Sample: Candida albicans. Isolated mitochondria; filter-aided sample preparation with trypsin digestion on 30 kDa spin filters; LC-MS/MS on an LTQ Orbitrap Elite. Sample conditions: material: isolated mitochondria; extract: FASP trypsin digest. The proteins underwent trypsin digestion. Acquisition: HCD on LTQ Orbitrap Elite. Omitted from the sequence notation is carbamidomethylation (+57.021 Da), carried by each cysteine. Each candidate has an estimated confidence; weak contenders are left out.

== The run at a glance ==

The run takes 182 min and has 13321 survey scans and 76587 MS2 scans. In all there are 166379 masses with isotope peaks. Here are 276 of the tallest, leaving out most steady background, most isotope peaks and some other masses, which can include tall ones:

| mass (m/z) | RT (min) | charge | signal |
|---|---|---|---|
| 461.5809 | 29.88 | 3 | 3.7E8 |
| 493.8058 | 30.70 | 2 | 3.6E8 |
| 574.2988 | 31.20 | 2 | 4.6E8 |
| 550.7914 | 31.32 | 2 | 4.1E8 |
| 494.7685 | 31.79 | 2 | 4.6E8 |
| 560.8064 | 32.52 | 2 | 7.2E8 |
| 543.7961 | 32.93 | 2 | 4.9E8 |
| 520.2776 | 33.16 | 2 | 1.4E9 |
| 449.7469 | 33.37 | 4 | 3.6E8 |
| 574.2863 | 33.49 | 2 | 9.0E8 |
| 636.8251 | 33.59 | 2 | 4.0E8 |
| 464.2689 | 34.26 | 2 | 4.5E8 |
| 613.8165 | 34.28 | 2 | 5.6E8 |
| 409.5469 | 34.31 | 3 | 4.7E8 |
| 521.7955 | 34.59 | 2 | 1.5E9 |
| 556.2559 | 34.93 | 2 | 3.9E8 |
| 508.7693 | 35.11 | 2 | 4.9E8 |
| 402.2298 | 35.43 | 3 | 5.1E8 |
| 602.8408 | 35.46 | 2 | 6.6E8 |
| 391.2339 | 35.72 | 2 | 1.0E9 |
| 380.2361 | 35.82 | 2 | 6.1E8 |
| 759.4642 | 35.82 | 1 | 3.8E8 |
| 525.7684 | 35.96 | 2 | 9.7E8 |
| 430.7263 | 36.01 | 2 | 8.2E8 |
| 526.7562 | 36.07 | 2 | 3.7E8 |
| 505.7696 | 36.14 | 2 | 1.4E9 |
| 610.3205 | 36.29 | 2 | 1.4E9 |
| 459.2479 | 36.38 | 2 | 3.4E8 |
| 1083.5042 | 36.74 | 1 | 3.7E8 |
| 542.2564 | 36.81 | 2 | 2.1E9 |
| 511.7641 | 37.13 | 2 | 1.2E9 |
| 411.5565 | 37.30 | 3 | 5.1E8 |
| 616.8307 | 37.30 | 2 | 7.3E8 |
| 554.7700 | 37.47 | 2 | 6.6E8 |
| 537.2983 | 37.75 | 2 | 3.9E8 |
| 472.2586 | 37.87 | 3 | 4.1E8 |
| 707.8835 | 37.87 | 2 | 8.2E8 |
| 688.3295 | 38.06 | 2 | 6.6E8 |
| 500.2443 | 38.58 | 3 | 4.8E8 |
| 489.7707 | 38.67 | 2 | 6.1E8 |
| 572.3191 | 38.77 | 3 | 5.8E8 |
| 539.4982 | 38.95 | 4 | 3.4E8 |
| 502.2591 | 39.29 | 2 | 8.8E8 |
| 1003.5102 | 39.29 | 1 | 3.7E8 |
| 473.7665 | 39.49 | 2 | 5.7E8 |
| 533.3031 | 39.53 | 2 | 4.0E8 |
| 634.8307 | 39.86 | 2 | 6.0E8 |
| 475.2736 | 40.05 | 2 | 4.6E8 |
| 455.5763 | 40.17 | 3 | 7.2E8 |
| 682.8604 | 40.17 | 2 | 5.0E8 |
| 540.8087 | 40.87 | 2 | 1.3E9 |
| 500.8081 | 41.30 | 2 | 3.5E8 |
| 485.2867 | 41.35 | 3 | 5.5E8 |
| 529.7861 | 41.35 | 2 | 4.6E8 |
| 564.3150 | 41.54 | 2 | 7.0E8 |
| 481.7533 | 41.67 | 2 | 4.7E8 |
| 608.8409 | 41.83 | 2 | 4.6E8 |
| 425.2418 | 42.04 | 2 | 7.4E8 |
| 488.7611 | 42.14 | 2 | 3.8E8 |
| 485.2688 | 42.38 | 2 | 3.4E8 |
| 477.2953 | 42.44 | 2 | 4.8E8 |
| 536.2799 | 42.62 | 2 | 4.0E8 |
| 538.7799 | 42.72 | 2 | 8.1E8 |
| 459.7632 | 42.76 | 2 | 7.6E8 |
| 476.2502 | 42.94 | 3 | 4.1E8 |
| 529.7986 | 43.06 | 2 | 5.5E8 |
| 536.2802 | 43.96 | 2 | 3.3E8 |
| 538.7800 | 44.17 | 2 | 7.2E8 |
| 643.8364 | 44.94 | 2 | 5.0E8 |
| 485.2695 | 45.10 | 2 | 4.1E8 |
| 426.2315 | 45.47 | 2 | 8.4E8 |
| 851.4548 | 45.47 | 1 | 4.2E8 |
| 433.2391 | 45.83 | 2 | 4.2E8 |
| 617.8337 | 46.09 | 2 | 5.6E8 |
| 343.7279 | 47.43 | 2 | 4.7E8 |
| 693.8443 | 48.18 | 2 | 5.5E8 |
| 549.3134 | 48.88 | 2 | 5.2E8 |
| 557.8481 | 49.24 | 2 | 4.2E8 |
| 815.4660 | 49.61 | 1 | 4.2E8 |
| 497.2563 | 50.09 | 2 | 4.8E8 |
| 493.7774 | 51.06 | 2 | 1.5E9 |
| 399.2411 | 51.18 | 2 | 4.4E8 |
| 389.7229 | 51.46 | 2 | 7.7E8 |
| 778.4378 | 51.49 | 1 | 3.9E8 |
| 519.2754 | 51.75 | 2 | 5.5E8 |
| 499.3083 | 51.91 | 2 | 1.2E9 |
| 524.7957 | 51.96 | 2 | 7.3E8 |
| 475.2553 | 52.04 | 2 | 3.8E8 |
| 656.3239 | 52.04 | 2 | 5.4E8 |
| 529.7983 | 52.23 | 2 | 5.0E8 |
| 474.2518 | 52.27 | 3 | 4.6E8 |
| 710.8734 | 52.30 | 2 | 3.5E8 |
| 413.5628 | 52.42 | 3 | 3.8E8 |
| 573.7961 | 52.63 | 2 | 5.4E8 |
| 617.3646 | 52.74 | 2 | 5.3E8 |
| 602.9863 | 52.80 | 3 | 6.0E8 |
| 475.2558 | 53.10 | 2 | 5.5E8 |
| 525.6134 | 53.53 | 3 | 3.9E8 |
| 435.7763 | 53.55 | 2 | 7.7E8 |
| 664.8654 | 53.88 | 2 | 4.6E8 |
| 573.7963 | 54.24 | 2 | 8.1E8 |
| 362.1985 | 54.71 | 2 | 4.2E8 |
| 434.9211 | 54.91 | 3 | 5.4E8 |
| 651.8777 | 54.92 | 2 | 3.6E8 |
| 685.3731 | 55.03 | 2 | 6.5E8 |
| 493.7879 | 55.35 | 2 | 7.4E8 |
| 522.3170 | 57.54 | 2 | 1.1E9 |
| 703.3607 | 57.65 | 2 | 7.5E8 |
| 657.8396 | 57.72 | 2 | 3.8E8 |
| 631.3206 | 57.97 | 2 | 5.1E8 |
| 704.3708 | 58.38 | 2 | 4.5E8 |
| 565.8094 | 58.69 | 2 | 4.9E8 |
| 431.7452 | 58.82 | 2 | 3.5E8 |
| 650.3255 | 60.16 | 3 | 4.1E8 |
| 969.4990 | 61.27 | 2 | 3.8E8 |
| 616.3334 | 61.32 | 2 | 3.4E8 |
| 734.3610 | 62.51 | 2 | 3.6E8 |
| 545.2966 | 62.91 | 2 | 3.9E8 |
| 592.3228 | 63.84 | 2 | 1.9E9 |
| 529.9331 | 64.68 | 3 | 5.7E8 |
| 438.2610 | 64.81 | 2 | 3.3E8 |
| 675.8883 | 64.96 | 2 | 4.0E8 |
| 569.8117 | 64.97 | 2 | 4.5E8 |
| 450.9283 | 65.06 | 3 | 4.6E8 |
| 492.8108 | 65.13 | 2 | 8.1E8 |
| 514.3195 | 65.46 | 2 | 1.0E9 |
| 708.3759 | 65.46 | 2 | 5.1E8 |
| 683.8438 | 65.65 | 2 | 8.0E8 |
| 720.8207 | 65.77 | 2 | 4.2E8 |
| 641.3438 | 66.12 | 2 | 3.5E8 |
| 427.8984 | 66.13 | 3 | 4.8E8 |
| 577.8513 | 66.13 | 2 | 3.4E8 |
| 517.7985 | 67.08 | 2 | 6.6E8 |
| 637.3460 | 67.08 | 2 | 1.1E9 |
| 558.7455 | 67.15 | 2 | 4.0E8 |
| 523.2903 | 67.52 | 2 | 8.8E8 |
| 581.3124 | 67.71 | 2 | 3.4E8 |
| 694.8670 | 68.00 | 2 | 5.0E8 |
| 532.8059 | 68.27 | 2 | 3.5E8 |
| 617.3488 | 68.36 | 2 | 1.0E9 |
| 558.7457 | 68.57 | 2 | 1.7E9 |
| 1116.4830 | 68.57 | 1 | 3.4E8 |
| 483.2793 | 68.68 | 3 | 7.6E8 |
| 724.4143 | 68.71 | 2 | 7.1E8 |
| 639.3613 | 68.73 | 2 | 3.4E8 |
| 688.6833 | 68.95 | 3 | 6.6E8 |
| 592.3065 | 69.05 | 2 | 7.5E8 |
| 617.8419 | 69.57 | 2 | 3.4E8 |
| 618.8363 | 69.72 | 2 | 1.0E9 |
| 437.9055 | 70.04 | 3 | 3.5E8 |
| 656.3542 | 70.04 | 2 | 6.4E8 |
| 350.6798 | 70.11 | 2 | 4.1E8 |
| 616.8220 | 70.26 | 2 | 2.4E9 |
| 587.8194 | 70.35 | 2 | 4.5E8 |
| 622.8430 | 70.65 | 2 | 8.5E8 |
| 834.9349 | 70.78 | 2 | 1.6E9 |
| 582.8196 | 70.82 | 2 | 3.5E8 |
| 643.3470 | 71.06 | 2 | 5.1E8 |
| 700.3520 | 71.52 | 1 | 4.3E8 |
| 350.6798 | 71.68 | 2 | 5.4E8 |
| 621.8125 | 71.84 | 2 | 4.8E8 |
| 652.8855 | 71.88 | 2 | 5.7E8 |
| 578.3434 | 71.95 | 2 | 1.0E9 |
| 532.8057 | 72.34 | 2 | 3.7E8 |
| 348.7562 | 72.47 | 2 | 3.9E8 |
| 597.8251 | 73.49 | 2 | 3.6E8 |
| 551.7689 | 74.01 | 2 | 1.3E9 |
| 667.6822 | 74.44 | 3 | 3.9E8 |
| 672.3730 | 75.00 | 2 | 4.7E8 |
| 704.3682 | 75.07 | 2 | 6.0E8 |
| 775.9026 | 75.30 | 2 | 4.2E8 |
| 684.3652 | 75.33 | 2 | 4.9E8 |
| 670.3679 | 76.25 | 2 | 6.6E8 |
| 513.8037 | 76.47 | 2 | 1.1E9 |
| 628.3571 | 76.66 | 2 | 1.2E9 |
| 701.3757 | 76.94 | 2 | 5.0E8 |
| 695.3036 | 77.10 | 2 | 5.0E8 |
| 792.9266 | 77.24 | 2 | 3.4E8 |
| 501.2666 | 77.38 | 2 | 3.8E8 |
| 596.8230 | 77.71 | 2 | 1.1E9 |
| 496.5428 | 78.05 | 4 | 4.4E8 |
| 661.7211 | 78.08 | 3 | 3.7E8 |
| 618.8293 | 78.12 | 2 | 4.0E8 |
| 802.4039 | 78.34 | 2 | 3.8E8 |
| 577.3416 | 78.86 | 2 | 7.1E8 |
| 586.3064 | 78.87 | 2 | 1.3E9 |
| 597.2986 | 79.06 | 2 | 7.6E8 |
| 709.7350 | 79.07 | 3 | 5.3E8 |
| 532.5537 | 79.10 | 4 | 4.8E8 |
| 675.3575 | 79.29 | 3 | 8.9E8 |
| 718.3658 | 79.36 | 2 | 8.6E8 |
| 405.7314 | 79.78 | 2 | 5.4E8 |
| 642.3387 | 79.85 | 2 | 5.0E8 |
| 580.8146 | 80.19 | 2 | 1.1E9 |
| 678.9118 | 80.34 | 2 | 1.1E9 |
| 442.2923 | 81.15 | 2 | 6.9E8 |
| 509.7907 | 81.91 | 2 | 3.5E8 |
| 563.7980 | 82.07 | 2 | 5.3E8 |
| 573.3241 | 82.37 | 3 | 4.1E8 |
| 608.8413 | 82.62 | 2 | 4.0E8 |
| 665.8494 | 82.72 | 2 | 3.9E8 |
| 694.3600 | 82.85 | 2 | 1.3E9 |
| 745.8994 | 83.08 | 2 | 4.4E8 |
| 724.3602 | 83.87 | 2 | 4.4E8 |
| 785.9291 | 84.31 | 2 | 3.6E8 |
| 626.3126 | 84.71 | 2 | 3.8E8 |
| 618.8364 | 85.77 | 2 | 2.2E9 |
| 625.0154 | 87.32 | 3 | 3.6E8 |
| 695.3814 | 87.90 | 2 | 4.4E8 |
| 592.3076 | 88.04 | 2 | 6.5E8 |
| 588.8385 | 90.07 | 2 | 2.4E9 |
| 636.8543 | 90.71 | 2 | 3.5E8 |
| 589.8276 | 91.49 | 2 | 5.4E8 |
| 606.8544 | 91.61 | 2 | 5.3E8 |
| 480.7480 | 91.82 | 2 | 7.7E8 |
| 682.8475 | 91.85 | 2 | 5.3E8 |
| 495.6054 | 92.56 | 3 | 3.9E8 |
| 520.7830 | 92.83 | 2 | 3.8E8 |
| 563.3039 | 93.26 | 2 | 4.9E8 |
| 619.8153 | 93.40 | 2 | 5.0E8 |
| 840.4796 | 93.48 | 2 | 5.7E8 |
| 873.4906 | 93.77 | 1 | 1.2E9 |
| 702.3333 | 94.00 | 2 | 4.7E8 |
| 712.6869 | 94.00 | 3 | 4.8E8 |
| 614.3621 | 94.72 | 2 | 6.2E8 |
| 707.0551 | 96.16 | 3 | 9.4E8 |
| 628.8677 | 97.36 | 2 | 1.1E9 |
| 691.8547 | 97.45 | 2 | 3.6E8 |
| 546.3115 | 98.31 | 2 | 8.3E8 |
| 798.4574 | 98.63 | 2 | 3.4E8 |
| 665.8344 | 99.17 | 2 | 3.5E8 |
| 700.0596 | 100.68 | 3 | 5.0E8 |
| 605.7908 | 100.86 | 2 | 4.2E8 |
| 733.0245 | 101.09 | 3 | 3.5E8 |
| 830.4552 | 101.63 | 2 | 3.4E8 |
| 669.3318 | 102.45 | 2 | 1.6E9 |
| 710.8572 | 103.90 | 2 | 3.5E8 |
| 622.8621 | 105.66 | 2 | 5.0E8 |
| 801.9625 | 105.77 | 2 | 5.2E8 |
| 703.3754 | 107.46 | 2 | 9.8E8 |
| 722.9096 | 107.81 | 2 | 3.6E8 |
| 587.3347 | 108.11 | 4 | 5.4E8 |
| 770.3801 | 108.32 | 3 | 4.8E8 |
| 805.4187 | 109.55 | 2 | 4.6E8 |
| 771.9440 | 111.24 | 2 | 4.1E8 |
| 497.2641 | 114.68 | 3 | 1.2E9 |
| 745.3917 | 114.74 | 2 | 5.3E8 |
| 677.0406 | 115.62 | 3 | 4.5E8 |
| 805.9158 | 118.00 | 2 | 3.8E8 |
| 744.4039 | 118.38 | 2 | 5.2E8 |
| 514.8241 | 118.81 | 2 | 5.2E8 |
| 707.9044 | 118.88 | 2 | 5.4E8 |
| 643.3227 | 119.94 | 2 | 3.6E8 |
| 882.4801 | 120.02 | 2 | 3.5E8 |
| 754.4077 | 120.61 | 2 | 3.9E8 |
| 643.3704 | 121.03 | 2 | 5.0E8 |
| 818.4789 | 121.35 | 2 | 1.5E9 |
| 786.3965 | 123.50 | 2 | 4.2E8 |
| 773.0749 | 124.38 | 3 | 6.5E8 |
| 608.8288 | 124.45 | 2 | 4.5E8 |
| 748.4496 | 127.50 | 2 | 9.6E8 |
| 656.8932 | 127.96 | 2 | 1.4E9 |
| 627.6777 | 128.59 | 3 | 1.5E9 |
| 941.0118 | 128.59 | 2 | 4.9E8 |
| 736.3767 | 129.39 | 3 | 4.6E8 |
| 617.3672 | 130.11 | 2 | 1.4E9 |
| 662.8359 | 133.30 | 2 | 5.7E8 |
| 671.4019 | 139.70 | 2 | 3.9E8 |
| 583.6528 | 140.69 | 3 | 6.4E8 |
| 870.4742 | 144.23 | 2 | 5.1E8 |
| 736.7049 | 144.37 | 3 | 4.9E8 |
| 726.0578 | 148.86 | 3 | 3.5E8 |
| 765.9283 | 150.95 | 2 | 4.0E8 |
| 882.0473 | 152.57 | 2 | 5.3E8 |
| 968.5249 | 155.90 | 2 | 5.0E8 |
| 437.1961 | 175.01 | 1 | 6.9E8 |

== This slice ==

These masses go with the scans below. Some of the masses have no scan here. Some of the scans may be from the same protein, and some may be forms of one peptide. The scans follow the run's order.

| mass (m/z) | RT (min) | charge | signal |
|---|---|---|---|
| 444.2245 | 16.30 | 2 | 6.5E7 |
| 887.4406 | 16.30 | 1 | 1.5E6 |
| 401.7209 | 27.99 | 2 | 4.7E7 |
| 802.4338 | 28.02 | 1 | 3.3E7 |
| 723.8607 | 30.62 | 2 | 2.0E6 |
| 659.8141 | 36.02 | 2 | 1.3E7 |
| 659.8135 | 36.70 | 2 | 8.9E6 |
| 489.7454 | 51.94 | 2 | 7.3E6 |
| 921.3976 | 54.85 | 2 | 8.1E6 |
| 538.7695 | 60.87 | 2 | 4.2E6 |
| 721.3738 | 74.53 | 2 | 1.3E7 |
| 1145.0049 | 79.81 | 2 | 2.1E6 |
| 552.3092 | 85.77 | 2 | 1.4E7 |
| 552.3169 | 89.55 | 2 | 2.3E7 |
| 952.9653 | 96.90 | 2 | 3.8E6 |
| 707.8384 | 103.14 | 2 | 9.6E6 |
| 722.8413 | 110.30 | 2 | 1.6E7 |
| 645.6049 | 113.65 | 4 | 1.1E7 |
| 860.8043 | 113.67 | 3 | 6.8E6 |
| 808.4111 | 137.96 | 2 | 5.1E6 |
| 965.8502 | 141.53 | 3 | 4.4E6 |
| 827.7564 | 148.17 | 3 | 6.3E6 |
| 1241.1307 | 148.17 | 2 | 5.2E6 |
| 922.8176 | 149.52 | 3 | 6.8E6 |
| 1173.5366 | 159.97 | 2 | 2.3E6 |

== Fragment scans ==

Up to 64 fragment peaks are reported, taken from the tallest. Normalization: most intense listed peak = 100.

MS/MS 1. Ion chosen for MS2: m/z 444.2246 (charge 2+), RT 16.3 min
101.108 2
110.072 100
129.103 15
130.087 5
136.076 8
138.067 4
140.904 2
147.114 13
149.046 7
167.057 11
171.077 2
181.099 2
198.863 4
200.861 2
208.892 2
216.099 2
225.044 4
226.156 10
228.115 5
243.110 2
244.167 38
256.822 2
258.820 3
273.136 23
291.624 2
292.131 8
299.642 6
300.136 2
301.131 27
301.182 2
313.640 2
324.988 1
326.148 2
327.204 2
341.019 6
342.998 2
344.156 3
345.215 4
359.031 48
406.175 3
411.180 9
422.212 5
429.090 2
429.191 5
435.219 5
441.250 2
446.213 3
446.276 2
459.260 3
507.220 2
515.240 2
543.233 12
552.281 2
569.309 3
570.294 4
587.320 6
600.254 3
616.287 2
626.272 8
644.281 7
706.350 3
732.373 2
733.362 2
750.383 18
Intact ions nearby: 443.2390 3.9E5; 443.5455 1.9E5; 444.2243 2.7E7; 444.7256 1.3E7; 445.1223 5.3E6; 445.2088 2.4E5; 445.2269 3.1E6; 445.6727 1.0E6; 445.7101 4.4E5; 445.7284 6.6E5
Peaks accounted for: y1 147.114 | y2 244.167 | y3 345.215 | y4 459.260 | y5 587.320 | y6 750.383 | b2 301.131 | b3 429.191 | b4 543.233 | b5 644.281 | y1-H2O 129.103 | y1-NH3 130.087 | y2-H2O 226.156 | y3-H2O 327.204 | y4-H2O 441.250 | y5-H2O 569.309 | y5-NH3 570.294 | y6-H2O 732.373 | y6-NH3 733.362 | b3-H2O 411.180 | b5-H2O 626.272 | b5-H2O^2 313.640 | a2 273.136 | a4 515.240 | a5 616.287 | prec-H2O^2 435.219 | int(NT) 216.099 | int(QN) 243.110 | int(YQ) 292.131 | int(QNT-H2O) 326.148 | int(QNT) 344.156 | int(YQN) 406.175 | int(YQNT) 507.220 | imm K 101.108 | imm H 110.072 | imm Y 136.076
ID: HYQNTPK
Estimated confidence: secure
Source protein: Cytochrome c oxidase subunit VII (COX7, A0A1D8PJG0)

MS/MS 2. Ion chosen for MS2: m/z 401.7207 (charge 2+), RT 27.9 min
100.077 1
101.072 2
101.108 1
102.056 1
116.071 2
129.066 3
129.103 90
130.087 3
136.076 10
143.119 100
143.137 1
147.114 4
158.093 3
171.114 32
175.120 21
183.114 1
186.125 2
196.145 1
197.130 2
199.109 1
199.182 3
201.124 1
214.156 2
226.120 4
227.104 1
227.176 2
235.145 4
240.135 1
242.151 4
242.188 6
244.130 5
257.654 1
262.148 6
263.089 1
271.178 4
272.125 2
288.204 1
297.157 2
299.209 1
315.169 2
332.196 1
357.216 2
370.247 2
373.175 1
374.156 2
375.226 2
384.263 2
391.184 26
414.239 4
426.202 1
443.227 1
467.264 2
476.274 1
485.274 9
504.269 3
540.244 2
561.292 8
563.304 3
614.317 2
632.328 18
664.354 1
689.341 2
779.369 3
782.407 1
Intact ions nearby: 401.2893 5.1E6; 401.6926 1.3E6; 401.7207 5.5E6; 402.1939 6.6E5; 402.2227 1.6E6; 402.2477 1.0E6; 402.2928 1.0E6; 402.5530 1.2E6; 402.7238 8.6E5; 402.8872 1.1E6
Peaks accounted for: y2 263.089 | y3 391.184 | y4 504.269 | y5 561.292 | y6 632.328 | b2 171.114 | b3 242.151 | y3-H2O 373.175 | y3-NH3 374.156 | y6-H2O 614.317 | a2 143.119 | a3 214.156 | int(AG-CO) 101.072 | int(AG) 129.066 | int(IK) 242.188 | int(KD) 244.130 | int(GIK) 299.209 | int(IKD) 357.216 | int(AGIK) 370.247 | int(GIKD) 414.239 | imm K 101.108 | imm E 102.056
ID: AVAGIKDE
Estimated confidence: probable
Source protein: Cytochrome c oxidase subunit VII (COX7, A0A1D8PJG0)

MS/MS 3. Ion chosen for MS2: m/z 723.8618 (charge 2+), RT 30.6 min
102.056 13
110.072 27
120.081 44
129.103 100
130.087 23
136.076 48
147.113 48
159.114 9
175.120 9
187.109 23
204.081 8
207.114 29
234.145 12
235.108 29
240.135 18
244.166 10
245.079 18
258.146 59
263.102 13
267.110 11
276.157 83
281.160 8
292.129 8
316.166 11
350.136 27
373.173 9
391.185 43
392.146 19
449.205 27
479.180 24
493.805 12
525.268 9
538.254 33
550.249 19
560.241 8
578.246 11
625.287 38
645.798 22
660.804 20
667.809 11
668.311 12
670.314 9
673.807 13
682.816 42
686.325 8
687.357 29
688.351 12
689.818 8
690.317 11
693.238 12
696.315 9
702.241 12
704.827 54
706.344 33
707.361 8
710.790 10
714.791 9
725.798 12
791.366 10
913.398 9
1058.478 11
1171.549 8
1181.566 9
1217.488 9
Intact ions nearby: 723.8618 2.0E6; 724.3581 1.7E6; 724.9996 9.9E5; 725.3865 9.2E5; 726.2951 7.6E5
Peaks accounted for: y1 147.113 | y2 276.157 | b10 1058.478 | y1-H2O 129.103 | y1-NH3 130.087 | y2-H2O 258.146 | imm E 102.056
ID: KANNDIESGEIEK
Estimated confidence: probable
Source protein: ABC transporter CDR4 (CDR4, O74676)

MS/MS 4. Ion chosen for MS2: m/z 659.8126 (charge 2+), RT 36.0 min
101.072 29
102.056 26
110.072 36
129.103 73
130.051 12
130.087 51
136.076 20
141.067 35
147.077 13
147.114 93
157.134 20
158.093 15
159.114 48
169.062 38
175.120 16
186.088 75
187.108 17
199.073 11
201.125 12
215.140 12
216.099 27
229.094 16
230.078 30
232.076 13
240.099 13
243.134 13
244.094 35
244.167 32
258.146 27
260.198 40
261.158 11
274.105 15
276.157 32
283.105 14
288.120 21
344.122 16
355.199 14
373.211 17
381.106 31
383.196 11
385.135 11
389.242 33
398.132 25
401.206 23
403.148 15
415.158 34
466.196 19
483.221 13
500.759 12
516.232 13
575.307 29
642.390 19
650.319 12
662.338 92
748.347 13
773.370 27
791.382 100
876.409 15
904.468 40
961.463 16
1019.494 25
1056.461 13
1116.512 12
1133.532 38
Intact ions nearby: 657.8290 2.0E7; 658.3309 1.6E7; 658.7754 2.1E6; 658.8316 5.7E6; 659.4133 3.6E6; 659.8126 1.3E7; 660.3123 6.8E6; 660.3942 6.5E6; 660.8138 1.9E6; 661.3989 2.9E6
Peaks accounted for: y1 147.114 | y2 276.157 | y3 389.242 | y5 575.307 | y6 662.338 | y7 791.382 | y8 904.468 | y9 1019.494 | y10 1133.532 | b2 186.088 | b4 415.158 | y1-H2O 129.103 | y1-NH3 130.087 | y2-H2O 258.146 | y7-H2O 773.370 | y10-NH3 1116.512 | b2-NH3 169.062 | b3-NH3 283.105 | b4-NH3 398.132 | a2 158.093 | int(IE-CO) 215.140 | int(NN) 229.094 | int(ND) 230.078 | int(IE) 243.134 | int(ESG) 274.105 | int(NND) 344.122 | int(ESGE) 403.148 | imm E 102.056
ID: ANNDIESGEIEK
Estimated confidence: secure
Source protein: ABC transporter CDR4 (CDR4, O74676)

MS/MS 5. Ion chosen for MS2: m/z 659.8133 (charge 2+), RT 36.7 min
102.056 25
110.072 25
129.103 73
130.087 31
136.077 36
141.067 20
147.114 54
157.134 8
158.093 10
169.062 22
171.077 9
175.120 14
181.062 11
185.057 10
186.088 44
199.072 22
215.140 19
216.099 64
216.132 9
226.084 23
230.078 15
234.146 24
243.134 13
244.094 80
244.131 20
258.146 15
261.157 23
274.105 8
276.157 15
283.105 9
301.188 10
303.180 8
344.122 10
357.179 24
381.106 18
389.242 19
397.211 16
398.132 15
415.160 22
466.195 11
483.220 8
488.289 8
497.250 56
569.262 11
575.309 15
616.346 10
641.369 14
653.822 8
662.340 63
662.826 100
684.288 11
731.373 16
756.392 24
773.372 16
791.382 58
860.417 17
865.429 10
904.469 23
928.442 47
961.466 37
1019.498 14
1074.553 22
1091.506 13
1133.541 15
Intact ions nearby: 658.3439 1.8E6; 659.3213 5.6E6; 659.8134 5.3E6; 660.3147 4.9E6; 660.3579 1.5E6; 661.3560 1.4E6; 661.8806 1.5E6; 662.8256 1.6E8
Same precursor as scan 4. Recurring here: scan 4's y2, y3, y5, y6, y7, y8, y9 and y10.
Peaks accounted for: y1 147.114 | y2 276.157 | y3 389.242 | y5 575.309 | y6 662.340 | y7 791.382 | y8 904.469 | y9 1019.498 | y10 1133.541 | b2 186.088 | b4 415.160 | y1-H2O 129.103 | y1-NH3 130.087 | y2-H2O 258.146 | y7-H2O 773.372 | b2-NH3 169.062 | b3-NH3 283.105 | b4-NH3 398.132 | a2 158.093 | int(ESG) 274.105 | int(NND) 344.122 | imm E 102.056
ID: ANNDIESGEIEK
Estimated confidence: secure
Source protein: ABC transporter CDR4 (CDR4, O74676)
Likely co-fragmented peptide: NELTEDQNLNK (2+, m/z 659.32): b2 244.094 | y2 261.157 | b3 357.179 | y4 488.289 | y5 616.346 | y6 731.373 | y7 860.417 | y8 961.466 | y9 1074.553

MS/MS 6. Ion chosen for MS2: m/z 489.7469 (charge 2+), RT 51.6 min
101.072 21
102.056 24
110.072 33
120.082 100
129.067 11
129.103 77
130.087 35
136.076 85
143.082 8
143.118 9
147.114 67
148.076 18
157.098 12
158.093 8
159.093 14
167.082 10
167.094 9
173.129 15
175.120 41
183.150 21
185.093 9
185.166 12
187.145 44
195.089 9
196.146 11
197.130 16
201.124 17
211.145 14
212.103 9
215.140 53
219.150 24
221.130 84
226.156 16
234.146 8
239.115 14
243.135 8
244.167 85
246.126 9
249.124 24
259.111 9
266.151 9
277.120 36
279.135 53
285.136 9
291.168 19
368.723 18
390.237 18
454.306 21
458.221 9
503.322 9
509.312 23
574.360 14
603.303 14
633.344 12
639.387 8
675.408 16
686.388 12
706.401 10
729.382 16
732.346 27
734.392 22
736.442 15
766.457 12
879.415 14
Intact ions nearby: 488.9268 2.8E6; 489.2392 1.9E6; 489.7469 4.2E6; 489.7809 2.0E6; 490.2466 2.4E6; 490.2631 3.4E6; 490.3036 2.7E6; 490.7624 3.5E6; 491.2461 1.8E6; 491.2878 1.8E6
Peaks accounted for: y1 175.120 | y4 603.303 | y5 732.346 | y6 879.415 | y1-NH3 158.093 | y3-NH3 458.221 | a2 219.150 | imm Q 101.072 | imm E 102.056 | imm F 120.082 | imm W 159.093
ID: VFEQNWR
Estimated confidence: secure
Source protein: ABC transporter CDR4 (CDR4, O74676)

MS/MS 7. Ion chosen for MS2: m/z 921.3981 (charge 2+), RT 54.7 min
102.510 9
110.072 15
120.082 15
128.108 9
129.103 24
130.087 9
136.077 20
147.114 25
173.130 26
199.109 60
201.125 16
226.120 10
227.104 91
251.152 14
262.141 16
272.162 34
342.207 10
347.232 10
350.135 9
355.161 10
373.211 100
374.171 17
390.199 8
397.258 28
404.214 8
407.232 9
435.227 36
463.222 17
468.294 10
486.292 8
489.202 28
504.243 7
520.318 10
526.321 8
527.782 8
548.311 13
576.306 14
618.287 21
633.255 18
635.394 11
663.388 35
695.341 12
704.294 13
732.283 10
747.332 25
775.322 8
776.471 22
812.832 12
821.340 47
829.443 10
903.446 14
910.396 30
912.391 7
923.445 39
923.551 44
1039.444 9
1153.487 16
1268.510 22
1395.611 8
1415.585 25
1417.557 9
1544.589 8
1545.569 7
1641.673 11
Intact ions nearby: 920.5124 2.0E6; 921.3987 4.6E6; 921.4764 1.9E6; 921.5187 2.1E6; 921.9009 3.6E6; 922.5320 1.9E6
Peaks accounted for: y1 147.114 | y2 262.141 | y3 390.199 | y4 504.243 | y5 618.287 | y6 747.332 | y7 910.396 | y8 1039.444 | y9 1153.487 | y10 1268.510 | y11 1415.585 | y13 1641.673 | y13^2 821.340 | b2 201.125 | y1-H2O 129.103 | y1-NH3 130.087 | y13-NH3^2 812.832 | a2 173.130 | prec-H2O^2 912.391 | int(PEF) 374.171 | int(PEFD) 489.202 | int(PEFDNE) 732.283 | imm F 120.082 | imm Y 136.077
ID: VTPEFDNEYENNQDK
Estimated confidence: secure
Source protein: ABC transporter CDR4 (CDR4, O74676)

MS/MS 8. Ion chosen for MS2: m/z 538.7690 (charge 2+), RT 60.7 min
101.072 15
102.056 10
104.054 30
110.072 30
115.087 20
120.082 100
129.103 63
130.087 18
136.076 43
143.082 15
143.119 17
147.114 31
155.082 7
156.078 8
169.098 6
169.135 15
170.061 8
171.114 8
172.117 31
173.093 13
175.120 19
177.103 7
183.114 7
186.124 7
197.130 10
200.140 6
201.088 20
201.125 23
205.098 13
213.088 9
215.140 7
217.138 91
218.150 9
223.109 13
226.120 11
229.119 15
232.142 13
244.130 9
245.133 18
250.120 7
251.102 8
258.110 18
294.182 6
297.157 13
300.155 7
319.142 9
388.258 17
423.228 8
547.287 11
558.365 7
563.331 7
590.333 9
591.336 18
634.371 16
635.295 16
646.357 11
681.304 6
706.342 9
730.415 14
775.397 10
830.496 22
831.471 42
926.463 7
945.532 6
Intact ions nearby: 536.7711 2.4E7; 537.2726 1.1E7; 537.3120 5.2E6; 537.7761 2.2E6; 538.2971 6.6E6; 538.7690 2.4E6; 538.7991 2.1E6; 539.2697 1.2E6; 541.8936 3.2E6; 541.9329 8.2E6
Peaks accounted for: y1 147.114 | y3 423.228 | y6 706.342 | b2 143.082 | b3 258.110 | y1-H2O 129.103 | y1-NH3 130.087 | a2 115.087 | int(ADL) 300.155 | imm E 102.056 | imm F 120.082
ID: AADLAPDFEK
Estimated confidence: secure
Source protein: Slr1p (SLR1, A0A1D8PIP0)

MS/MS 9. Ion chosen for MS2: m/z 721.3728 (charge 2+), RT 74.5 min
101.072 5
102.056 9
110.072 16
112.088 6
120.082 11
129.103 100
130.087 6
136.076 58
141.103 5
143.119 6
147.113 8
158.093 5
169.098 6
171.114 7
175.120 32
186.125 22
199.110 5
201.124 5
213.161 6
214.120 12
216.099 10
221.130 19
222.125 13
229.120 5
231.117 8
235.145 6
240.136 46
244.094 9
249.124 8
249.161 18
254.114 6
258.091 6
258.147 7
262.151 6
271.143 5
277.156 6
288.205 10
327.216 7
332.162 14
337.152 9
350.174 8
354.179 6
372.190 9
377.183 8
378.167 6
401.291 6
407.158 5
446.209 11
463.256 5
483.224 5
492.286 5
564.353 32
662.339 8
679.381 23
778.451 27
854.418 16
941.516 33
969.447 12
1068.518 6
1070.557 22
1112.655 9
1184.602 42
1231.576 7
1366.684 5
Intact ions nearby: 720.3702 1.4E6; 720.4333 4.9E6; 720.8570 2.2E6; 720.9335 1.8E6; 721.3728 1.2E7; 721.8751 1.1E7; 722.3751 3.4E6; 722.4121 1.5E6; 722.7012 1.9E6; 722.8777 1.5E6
Peaks accounted for: y1 175.120 | y2 288.205 | y3 401.291 | y4 564.353 | y5 679.381 | y6 778.451 | y7 941.516 | y8 1070.557 | y9 1184.602 | b2 258.147 | b3 372.190 | y1-NH3 158.093 | b2-H2O 240.136 | b3-H2O 354.179 | b4-H2O 483.224 | a1 102.056 | int(NE-CO) 216.099 | int(NE) 244.094 | int(YI-CO) 249.161 | int(YI) 277.156 | int(YVD) 378.167 | int(NEY) 407.158 | imm R-NH3 112.088 | imm Y 136.076
ID: EKNEYVDYIIR
Estimated confidence: secure
Source protein: ABC transporter CDR4 (CDR4, O74676)

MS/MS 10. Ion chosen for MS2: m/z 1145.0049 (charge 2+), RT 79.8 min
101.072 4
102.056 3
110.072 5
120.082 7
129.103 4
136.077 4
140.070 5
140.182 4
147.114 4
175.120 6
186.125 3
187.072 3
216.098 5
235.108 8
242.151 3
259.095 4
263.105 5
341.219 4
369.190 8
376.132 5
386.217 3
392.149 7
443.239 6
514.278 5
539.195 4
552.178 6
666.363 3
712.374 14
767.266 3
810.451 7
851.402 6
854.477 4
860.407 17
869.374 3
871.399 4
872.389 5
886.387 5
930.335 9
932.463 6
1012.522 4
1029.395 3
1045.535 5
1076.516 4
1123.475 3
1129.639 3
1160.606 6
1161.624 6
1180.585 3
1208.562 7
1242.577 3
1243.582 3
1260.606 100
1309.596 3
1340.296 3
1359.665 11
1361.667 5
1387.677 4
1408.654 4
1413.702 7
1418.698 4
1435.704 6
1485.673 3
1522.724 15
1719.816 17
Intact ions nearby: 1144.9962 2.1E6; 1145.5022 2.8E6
Peaks accounted for: y1 175.120 | y3 386.217 | y4 443.239 | y5 514.278 | y7 712.374 | y11 1076.516 | y13 1260.606 | y14 1359.665 | y15 1522.724 | b2 263.105 | b3 392.149 | b4 552.178 | b6 767.266 | b7 930.335 | b8 1029.395 | y3-NH3 369.190 | y13-H2O 1242.577 | y13-NH3 1243.582 | y17-H2O 1719.816 | y17-H2O^2 860.407 | a2 235.108 | int(SQ) 216.098 | int(CSQ) 376.132 | int(CSQY) 539.195 | imm Q 101.072 | imm E 102.056 | imm F 120.082 | imm Y 136.077
ID: DFECSQYVPSGGSYPTAGPNR
Estimated confidence: secure
Source protein: ABC transporter CDR4 (CDR4, O74676)

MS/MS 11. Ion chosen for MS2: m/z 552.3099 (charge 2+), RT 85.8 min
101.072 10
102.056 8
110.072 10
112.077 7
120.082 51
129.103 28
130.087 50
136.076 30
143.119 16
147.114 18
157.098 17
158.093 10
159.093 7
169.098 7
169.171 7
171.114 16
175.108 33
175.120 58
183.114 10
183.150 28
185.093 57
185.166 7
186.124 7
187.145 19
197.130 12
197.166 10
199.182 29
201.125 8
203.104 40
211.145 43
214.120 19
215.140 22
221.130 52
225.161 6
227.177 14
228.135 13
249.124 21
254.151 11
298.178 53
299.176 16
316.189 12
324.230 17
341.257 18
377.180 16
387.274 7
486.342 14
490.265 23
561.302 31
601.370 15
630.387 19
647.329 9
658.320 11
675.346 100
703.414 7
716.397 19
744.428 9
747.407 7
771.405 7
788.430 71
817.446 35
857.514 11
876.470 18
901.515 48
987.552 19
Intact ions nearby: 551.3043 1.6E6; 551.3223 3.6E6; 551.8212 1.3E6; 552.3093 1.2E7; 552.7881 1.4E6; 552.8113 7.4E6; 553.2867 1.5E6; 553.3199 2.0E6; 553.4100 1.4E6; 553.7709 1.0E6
Peaks accounted for: y1 175.120 | y3 377.180 | y4 490.265 | y5 561.302 | y6 675.346 | y7 788.430 | y8 901.515 | b2 203.104 | b3 316.189 | y1-NH3 158.093 | y6-NH3 658.320 | y7-NH3 771.405 | b2-H2O 185.093 | b3-H2O 298.178 | a2 175.108 | int(LS-H2O) 183.114 | int(TL-CO) 187.145 | int(TL-H2O) 197.130 | int(LL-CO) 199.182 | int(LS) 201.125 | int(TL) 215.140 | int(LL) 227.177 | int(LN) 228.135
ID: TTLLNALSDR
Estimated confidence: secure
Source protein: ABC transporter CDR4 (CDR4, O74676)
Likely co-fragmented peptide: LGLTDDVIVR (2+, m/z 550.82): b2 171.114 | y3 387.274 | y4 486.342 | y5 601.370 | y6 716.397 | y7 817.446 | y9 987.552

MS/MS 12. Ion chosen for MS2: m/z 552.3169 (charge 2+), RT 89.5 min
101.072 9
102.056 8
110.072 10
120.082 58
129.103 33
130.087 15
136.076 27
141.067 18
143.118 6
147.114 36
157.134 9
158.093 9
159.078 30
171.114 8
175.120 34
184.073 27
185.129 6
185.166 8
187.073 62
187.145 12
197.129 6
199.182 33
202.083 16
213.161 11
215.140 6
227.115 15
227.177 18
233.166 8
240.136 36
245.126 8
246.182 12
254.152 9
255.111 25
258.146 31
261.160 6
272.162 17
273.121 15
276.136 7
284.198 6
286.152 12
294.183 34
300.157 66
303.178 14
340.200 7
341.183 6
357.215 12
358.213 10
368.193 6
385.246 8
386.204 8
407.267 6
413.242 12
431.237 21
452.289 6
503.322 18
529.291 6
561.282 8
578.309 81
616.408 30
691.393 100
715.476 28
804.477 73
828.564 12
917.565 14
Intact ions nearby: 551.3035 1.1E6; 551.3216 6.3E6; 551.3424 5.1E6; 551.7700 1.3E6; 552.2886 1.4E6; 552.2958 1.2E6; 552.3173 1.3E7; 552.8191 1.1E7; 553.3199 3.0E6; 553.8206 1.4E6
Peaks accounted for: y1 175.120 | y2 303.178 | y3 431.237 | y4 578.309 | y5 691.393 | y6 804.477 | y7 917.565 | b2 187.073 | b3 300.157 | b4 413.242 | y1-NH3 158.093 | y2-NH3 286.152 | y4-NH3 561.282 | a2 159.078 | a3 272.162 | a4 385.246 | int(IL-CO) 199.182 | int(IL) 227.177 | int(LF-CO) 233.166 | int(LF) 261.160 | int(FQ) 276.136 | imm Q 101.072 | imm E 102.056 | imm F 120.082
ID: GEILLFQQR
Estimated confidence: secure
Source protein: ABC transporter CDR4 (CDR4, O74676)
Likely co-fragmented peptide: GGSALVLGSIVK (2+, m/z 550.84): y1 147.114 | b3 202.083 | y2 246.182 | b4 273.121 | b5 386.204 | y5 503.322 | y6 616.408 | y7 715.476 | y8 828.564

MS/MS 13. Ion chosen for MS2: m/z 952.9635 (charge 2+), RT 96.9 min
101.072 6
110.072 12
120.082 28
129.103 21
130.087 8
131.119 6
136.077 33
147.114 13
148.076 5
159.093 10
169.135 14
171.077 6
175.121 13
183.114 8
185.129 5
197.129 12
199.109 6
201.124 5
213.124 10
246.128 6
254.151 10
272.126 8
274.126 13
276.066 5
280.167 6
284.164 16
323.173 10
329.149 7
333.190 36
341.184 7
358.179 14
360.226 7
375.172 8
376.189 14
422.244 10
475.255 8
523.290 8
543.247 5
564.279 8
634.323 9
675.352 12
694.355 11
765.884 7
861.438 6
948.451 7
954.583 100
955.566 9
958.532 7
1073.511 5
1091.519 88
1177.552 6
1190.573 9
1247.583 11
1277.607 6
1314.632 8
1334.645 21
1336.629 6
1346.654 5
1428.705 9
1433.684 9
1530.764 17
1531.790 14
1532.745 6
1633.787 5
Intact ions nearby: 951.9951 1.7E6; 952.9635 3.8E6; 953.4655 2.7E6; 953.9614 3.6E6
Peaks accounted for: y1 175.121 | y3 333.190 | y6 694.355 | y10 1091.519 | y11 1190.573 | y12 1277.607 | y13 1334.645 | y15 1530.764 | y15^2 765.884 | b2 274.126 | b3 375.172 | y10-H2O 1073.511 | a2 246.128 | int(PVG) 254.151 | int(VDG) 272.126 | int(SVP) 284.164 | int(PVGS) 341.184 | imm Q 101.072 | imm F 120.082
ID: ICTPVGSVPGQDFVDGTR
Estimated confidence: secure
Source protein: ABC transporter CDR4 (CDR4, O74676)

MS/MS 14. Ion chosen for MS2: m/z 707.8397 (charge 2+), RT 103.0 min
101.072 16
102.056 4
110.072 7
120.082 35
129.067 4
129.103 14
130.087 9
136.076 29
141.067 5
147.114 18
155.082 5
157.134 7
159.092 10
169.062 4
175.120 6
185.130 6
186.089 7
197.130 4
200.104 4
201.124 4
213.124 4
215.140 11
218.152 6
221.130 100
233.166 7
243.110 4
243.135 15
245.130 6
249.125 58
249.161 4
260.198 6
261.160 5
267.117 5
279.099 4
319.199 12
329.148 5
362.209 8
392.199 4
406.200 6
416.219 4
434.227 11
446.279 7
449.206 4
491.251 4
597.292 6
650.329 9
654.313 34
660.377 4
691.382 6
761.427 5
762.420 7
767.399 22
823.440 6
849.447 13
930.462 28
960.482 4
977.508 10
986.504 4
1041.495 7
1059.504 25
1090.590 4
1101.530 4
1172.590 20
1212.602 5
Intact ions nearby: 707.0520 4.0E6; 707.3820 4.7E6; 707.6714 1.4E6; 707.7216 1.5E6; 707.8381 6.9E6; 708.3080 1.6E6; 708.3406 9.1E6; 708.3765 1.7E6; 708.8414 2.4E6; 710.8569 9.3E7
Peaks accounted for: y1 147.114 | y2 260.198 | y3 446.279 | y5 660.377 | y6 823.440 | y7 986.504 | y8 1101.530 | b2 186.089 | y1-H2O 129.103 | y1-NH3 130.087 | b2-NH3 169.062 | imm Q 101.072 | imm Y 136.076 | imm W 159.092
ID: ANQDYYDVWLK
Estimated confidence: probable
Source protein: ABC transporter CDR4 (CDR4, O74676)

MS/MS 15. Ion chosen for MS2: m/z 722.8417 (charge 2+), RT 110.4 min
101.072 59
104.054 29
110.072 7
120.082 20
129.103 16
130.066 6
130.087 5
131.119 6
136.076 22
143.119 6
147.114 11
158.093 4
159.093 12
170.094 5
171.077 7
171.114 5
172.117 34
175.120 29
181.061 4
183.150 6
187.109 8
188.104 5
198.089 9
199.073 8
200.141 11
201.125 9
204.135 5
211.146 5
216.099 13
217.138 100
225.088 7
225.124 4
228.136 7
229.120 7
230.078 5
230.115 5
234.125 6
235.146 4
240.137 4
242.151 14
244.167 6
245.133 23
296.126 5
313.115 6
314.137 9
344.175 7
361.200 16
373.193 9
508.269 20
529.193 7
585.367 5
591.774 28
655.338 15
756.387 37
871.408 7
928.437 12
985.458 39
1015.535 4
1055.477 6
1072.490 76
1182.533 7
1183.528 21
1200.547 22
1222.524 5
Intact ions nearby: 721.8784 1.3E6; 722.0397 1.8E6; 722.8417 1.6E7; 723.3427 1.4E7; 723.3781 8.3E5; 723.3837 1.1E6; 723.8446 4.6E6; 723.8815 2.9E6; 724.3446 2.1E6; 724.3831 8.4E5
Peaks accounted for: y1 175.120 | y2 361.200 | y3 508.269 | y4 655.338 | y5 756.387 | y6 871.408 | y7 928.437 | y8 985.458 | y9 1072.490 | y10 1200.547 | b2 245.133 | b3 373.193 | y1-NH3 158.093 | y2-NH3 344.175 | y10-H2O 1182.533 | y10-NH3 1183.528 | y10-H2O^2 591.774 | a2 217.138 | int(QS-CO) 188.104 | int(QS-H2O) 198.089 | int(QS) 216.099 | int(GGD) 230.078 | int(LQ) 242.151 | imm Q 101.072 | imm M 104.054 | imm F 120.082 | imm W 159.093
ID: MLQSGGDTFFWR
Estimated confidence: secure
Source protein: ABC transporter CDR4 (CDR4, O74676)

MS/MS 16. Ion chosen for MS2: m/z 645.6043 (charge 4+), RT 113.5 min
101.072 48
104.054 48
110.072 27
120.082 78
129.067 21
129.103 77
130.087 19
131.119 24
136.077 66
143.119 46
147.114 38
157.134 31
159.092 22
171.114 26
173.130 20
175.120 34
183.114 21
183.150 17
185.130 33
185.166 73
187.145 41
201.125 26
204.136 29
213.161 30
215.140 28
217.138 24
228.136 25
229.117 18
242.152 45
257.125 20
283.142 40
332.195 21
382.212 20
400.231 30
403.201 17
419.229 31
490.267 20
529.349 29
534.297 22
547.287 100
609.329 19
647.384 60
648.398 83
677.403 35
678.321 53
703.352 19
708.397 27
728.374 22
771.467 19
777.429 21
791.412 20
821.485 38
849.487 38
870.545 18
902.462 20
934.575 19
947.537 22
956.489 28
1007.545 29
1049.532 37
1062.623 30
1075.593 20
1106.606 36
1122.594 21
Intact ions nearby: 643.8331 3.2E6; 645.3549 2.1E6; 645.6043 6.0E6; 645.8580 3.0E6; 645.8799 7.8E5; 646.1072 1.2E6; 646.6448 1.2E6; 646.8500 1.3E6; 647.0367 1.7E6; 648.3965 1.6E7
Peaks accounted for: y1 147.114 | y2 204.136 | y4 332.195 | y5 419.229 | y6 490.267 | y7 547.287 | y9 791.412 | b2 213.161 | b6 677.403 | b9 1007.545 | b10 1106.606 | y1-H2O 129.103 | y1-NH3 130.087 | y17-H2O^2 777.429 | a2 185.166 | int(PGQ) 283.142 | int(PGQV) 382.212 | imm Q 101.072 | imm M 104.054 | imm H 110.072 | imm W 159.092
ID: VILDHVSGWVKPGQVTALMGASGAGK isolated at M+1
Estimated confidence: probable
Source protein: ABC transporter CDR4 (CDR4, O74676)

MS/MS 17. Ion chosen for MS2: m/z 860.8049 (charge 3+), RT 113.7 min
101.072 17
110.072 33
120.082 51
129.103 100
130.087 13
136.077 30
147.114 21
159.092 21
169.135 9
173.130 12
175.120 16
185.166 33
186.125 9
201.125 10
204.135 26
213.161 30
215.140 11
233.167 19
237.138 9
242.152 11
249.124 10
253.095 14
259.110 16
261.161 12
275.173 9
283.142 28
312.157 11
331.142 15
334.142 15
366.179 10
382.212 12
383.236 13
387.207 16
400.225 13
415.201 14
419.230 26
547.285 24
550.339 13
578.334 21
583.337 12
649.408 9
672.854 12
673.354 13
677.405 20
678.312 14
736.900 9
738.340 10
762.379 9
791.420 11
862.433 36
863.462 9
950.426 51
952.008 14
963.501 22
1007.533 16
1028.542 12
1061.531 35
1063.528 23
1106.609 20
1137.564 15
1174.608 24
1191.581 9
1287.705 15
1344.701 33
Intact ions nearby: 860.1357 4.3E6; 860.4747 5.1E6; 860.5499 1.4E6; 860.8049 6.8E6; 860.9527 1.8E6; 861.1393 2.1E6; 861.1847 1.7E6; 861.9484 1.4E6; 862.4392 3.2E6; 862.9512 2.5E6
Peaks accounted for: y1 147.114 | y2 204.135 | y3 275.173 | y5 419.230 | y7 547.285 | y9 791.420 | y11 963.501 | y15 1344.701 | y15^2 672.854 | y16^2 736.900 | b2 213.161 | b5 578.334 | b6 677.405 | b9 1007.533 | b10 1106.609 | y1-H2O 129.103 | y1-NH3 130.087 | y2-H2O 186.125 | y9-H2O^2 387.207 | y24-H2O^2 1174.608 | a2 185.166 | a5 550.339 | a6 649.408 | int(PGQ) 283.142 | int(SGW) 331.142 | int(LDH) 366.179 | int(PGQV) 382.212 | imm Q 101.072 | imm H 110.072 | imm W 159.092 | y15^2 iso1 673.354
ID: VILDHVSGWVKPGQVTALMGASGAGK isolated at M+2
Estimated confidence: secure
Source protein: ABC transporter CDR4 (CDR4, O74676)

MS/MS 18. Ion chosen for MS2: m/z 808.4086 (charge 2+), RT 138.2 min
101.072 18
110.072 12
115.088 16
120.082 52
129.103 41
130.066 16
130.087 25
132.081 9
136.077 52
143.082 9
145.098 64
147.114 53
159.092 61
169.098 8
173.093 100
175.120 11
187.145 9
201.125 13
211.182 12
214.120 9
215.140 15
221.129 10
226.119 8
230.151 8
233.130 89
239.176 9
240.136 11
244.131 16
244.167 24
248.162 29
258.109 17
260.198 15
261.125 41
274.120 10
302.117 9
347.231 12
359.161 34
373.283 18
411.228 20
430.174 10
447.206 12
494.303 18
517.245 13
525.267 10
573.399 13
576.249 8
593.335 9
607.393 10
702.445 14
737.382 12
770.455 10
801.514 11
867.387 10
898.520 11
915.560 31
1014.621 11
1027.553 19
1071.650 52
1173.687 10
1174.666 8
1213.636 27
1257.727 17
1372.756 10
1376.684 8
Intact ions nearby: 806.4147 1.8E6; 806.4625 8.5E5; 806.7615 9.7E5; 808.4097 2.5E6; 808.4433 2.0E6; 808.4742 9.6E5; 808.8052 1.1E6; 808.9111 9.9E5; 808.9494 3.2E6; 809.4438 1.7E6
Peaks accounted for: y1 147.114 | y2 248.162 | y3 347.231 | y4 494.303 | y5 607.393 | y6 770.455 | y7 898.520 | y8 1027.553 | y9 1213.636 | y10 1376.684 | y11^2 737.382 | b2 143.082 | b3 240.136 | y1-H2O 129.103 | y1-NH3 130.087 | y2-H2O 230.151 | a2 115.088 | int(PYW) 447.206 | int(PYWE) 576.249 | imm Q 101.072 | imm F 120.082 | imm Y 136.077 | imm W 159.092
ID: AAPYWEQYLFVTK
Estimated confidence: probable
Source protein: ABC transporter CDR4 (CDR4, O74676)

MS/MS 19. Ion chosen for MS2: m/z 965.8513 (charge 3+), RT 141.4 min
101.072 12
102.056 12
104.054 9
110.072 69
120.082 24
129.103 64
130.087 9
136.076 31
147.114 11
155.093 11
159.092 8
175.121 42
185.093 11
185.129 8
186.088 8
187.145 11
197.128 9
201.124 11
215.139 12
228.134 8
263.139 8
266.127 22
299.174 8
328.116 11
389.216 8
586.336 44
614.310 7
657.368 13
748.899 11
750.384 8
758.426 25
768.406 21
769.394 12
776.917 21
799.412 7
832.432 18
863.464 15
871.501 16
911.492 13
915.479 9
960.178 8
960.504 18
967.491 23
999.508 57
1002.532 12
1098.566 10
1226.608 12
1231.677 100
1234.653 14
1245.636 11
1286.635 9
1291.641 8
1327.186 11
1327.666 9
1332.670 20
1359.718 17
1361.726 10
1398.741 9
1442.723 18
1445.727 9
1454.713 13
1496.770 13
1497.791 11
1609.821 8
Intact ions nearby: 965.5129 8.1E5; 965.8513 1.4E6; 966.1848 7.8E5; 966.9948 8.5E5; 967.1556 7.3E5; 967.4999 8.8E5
Peaks accounted for: y1 175.121 | y6 750.384 | y7 863.464 | y11 1231.677 | y12 1359.718 | y13 1496.770 | y13^2 748.899 | y23^2 1291.641 | y24^2 1327.186 | b9 911.492 | b13 1398.741 | b14^2 768.406 | b15^2 832.432 | b5-NH3^2 263.139 | b17-H2O^2 915.479 | imm Q 101.072 | imm E 102.056 | imm H 110.072 | imm F 120.082
ID: KLADNGQAILCTIHQPSAILLAEFDR isolated at M+1
Estimated confidence: probable
Source protein: ABC transporter CDR4 (CDR4, O74676)

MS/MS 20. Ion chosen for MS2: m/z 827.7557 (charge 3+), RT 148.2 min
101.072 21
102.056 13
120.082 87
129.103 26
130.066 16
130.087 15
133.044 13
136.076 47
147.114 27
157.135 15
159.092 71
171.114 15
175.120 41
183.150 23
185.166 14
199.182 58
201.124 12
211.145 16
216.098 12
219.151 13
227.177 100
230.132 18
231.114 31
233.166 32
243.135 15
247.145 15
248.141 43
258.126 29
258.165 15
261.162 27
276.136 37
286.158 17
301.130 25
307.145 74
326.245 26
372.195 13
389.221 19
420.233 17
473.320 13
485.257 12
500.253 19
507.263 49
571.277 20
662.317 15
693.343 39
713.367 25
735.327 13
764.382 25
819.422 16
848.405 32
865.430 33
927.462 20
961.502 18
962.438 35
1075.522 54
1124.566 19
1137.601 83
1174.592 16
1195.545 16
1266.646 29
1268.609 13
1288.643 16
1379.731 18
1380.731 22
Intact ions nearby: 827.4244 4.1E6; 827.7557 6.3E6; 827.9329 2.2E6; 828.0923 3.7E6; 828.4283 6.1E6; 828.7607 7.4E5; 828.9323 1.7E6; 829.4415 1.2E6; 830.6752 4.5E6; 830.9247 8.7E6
Peaks accounted for: y1 147.114 | y2 307.145 | y3 420.233 | y4 507.263 | y5 693.343 | y6 764.382 | y7 865.430 | y10 1195.545 | b2 227.177 | b3 326.245 | b4 473.320 | y1-H2O 129.103 | y1-NH3 130.087 | y7-NH3 848.405 | a2 199.182 | int(PTSGLD) 571.277 | imm Q 101.072 | imm E 102.056 | imm F 120.082 | imm C(cam) 133.044 | imm W 159.092
ID: LLVFLDEPTSGLDSQTAWSICK isolated at M+1
Estimated confidence: secure
Source protein: ABC transporter CDR4 (CDR4, O74676) (or a close relative)

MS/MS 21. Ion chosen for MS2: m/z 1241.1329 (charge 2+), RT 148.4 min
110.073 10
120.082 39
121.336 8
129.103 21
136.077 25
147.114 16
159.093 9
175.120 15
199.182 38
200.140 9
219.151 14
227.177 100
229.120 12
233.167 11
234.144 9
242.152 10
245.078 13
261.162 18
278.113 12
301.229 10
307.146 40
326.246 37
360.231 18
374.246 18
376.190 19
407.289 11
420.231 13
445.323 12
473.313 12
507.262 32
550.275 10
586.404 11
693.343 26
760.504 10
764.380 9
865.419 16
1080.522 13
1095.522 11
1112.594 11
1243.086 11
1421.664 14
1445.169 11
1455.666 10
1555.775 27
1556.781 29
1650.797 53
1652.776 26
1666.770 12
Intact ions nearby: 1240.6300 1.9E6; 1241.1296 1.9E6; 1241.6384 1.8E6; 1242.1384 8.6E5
Peaks accounted for: y1 147.114 | y2 307.146 | y3 420.231 | y4 507.262 | y5 693.343 | y6 764.380 | y7 865.419 | y9 1080.522 | y15 1650.797 | b2 227.177 | b3 326.246 | b4 473.313 | b5 586.404 | y1-H2O 129.103 | a2 199.182 | a4 445.323 | int(LD) 229.120 | int(FL-CO) 233.167 | int(DE) 245.078 | int(FL) 261.162 | int(LVF) 360.231 | int(FLD) 376.190 | imm F 120.082 | imm W 159.093
ID: LLVFLDEPTSGLDSQTAWSICK isolated at M+1
Estimated confidence: secure
Source protein: ABC transporter CDR4 (CDR4, O74676) (or a close relative)

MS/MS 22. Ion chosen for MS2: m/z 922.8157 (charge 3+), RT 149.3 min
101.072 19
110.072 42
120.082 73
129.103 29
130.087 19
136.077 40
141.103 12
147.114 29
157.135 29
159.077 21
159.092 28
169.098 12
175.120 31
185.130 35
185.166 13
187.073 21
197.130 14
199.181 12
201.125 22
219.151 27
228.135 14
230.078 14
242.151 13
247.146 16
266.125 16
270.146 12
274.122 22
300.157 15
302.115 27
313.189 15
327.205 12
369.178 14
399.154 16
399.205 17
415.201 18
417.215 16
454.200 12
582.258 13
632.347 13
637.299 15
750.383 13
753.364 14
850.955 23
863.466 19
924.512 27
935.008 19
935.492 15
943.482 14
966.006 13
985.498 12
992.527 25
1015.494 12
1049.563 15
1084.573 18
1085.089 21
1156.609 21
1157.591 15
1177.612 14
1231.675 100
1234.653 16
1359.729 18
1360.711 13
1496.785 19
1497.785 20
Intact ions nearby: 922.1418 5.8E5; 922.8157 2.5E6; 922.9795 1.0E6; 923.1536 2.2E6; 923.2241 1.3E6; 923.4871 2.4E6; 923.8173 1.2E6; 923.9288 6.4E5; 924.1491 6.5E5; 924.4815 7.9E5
Peaks accounted for: y1 175.120 | y5 637.299 | y6 750.383 | y7 863.466 | y11 1231.675 | y12 1359.729 | y13 1496.785 | y17^2 992.527 | b2 185.130 | b3 300.157 | b5-NH3 454.200 | b6-NH3 582.258 | b18-H2O^2 943.482 | b22-H2O^2 1156.609 | a2 157.135 | int(QAI) 313.189 | imm Q 101.072 | imm H 110.072 | imm F 120.082 | y13 iso1 1497.785
ID: LADNGQAILCTIHQPSAILLAEFDR
Estimated confidence: probable
Source protein: ABC transporter CDR4 (CDR4, O74676)

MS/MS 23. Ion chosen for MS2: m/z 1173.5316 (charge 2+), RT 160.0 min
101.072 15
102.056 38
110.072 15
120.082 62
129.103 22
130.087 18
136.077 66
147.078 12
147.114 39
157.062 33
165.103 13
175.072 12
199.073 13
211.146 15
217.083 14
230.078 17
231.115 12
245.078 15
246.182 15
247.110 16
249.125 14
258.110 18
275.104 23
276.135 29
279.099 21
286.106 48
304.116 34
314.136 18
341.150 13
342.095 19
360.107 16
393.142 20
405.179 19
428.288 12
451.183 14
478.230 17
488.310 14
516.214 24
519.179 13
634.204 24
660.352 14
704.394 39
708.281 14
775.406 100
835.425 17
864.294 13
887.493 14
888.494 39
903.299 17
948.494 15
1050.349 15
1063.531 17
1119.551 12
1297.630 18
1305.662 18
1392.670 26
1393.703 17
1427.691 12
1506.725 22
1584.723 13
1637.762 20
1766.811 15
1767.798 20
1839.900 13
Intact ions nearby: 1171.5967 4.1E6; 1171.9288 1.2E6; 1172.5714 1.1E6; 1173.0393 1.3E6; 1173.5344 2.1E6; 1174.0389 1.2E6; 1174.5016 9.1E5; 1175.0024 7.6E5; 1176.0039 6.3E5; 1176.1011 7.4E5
Peaks accounted for: y1 147.114 | y2 246.182 | y4 488.310 | y6 704.394 | y7 835.425 | y8 948.494 | y9 1063.531 | y11 1305.662 | y12 1392.670 | y13 1506.725 | y14 1637.762 | y15 1766.811 | b2 175.072 | b3 304.116 | b4 451.183 | b6 708.281 | y1-H2O 129.103 | y1-NH3 130.087 | b2-H2O 157.062 | b3-H2O 286.106 | a2 147.078 | int(EFQ) 405.179 | imm Q 101.072 | imm E 102.056 | imm F 120.082
ID: SSEFQEMNSELDLMSEELVK isolated at M+1
Estimated confidence: secure
Source protein: ABC transporter CDR4 (CDR4, O74676)

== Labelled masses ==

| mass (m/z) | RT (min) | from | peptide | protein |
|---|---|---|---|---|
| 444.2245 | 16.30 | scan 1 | HYQNTPK | COX7 |
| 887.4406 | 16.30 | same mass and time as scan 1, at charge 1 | HYQNTPK | COX7 |
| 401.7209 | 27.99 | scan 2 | AVAGIKDE | COX7 |
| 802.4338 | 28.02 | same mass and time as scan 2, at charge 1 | AVAGIKDE | COX7 |
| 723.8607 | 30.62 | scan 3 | KANNDIESGEIEK | CDR4 |
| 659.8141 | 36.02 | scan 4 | ANNDIESGEIEK | CDR4 |
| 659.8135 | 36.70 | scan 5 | ANNDIESGEIEK | CDR4 |
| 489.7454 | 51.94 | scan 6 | VFEQNWR | CDR4 |
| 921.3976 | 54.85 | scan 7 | VTPEFDNEYENNQDK | CDR4 |
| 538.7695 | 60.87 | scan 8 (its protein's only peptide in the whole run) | AADLAPDFEK | SLR1 (rests on one peptide) |
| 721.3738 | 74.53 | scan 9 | EKNEYVDYIIR | CDR4 |
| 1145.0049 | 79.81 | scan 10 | DFECSQYVPSGGSYPTAGPNR | CDR4 |
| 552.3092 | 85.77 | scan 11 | TTLLNALSDR | CDR4 |
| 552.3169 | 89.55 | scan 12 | GEILLFQQR | CDR4 |
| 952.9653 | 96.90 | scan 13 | ICTPVGSVPGQDFVDGTR | CDR4 |
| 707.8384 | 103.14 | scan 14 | ANQDYYDVWLK | CDR4 |
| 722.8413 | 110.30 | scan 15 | MLQSGGDTFFWR | CDR4 |
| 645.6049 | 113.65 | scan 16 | VILDHVSGWVKPGQVTALMGASGAGK isolated at M+1 | CDR4 |
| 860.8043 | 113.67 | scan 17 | VILDHVSGWVKPGQVTALMGASGAGK isolated at M+2 | CDR4 |
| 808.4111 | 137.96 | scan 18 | AAPYWEQYLFVTK | CDR4 |
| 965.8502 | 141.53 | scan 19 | KLADNGQAILCTIHQPSAILLAEFDR isolated at M+1 | CDR4 |
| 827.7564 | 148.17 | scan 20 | LLVFLDEPTSGLDSQTAWSICK isolated at M+1 | CDR4 (or a close relative) |
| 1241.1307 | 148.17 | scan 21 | LLVFLDEPTSGLDSQTAWSICK isolated at M+1 | CDR4 (or a close relative) |
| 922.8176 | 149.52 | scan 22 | LADNGQAILCTIHQPSAILLAEFDR | CDR4 |
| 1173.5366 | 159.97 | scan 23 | SSEFQEMNSELDLMSEELVK isolated at M+1 | CDR4 |

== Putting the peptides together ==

- Scans 1 and 2: 2 peptides of Cytochrome c oxidase subunit VII (COX7, A0A1D8PJG0). These scans cover residues 62-68 and 102-109 of its 109 residues.
- Scans 3, 4, 5, 6, 7, 9, 10, 11, 12, 13, 14, 15, 16, 17, 18, 19, 20, 21, 22 and 23: 17 peptides of ABC transporter CDR4 (CDR4, O74676). These scans cover residues 712-750, 795-803, 810-849, 863-898, 959-969, 1008-1029, 1033-1058, 1115-1145, 1159-1171 and 1173-1179 of its 1490 residues. 1 of the peptides could also come from a close relative.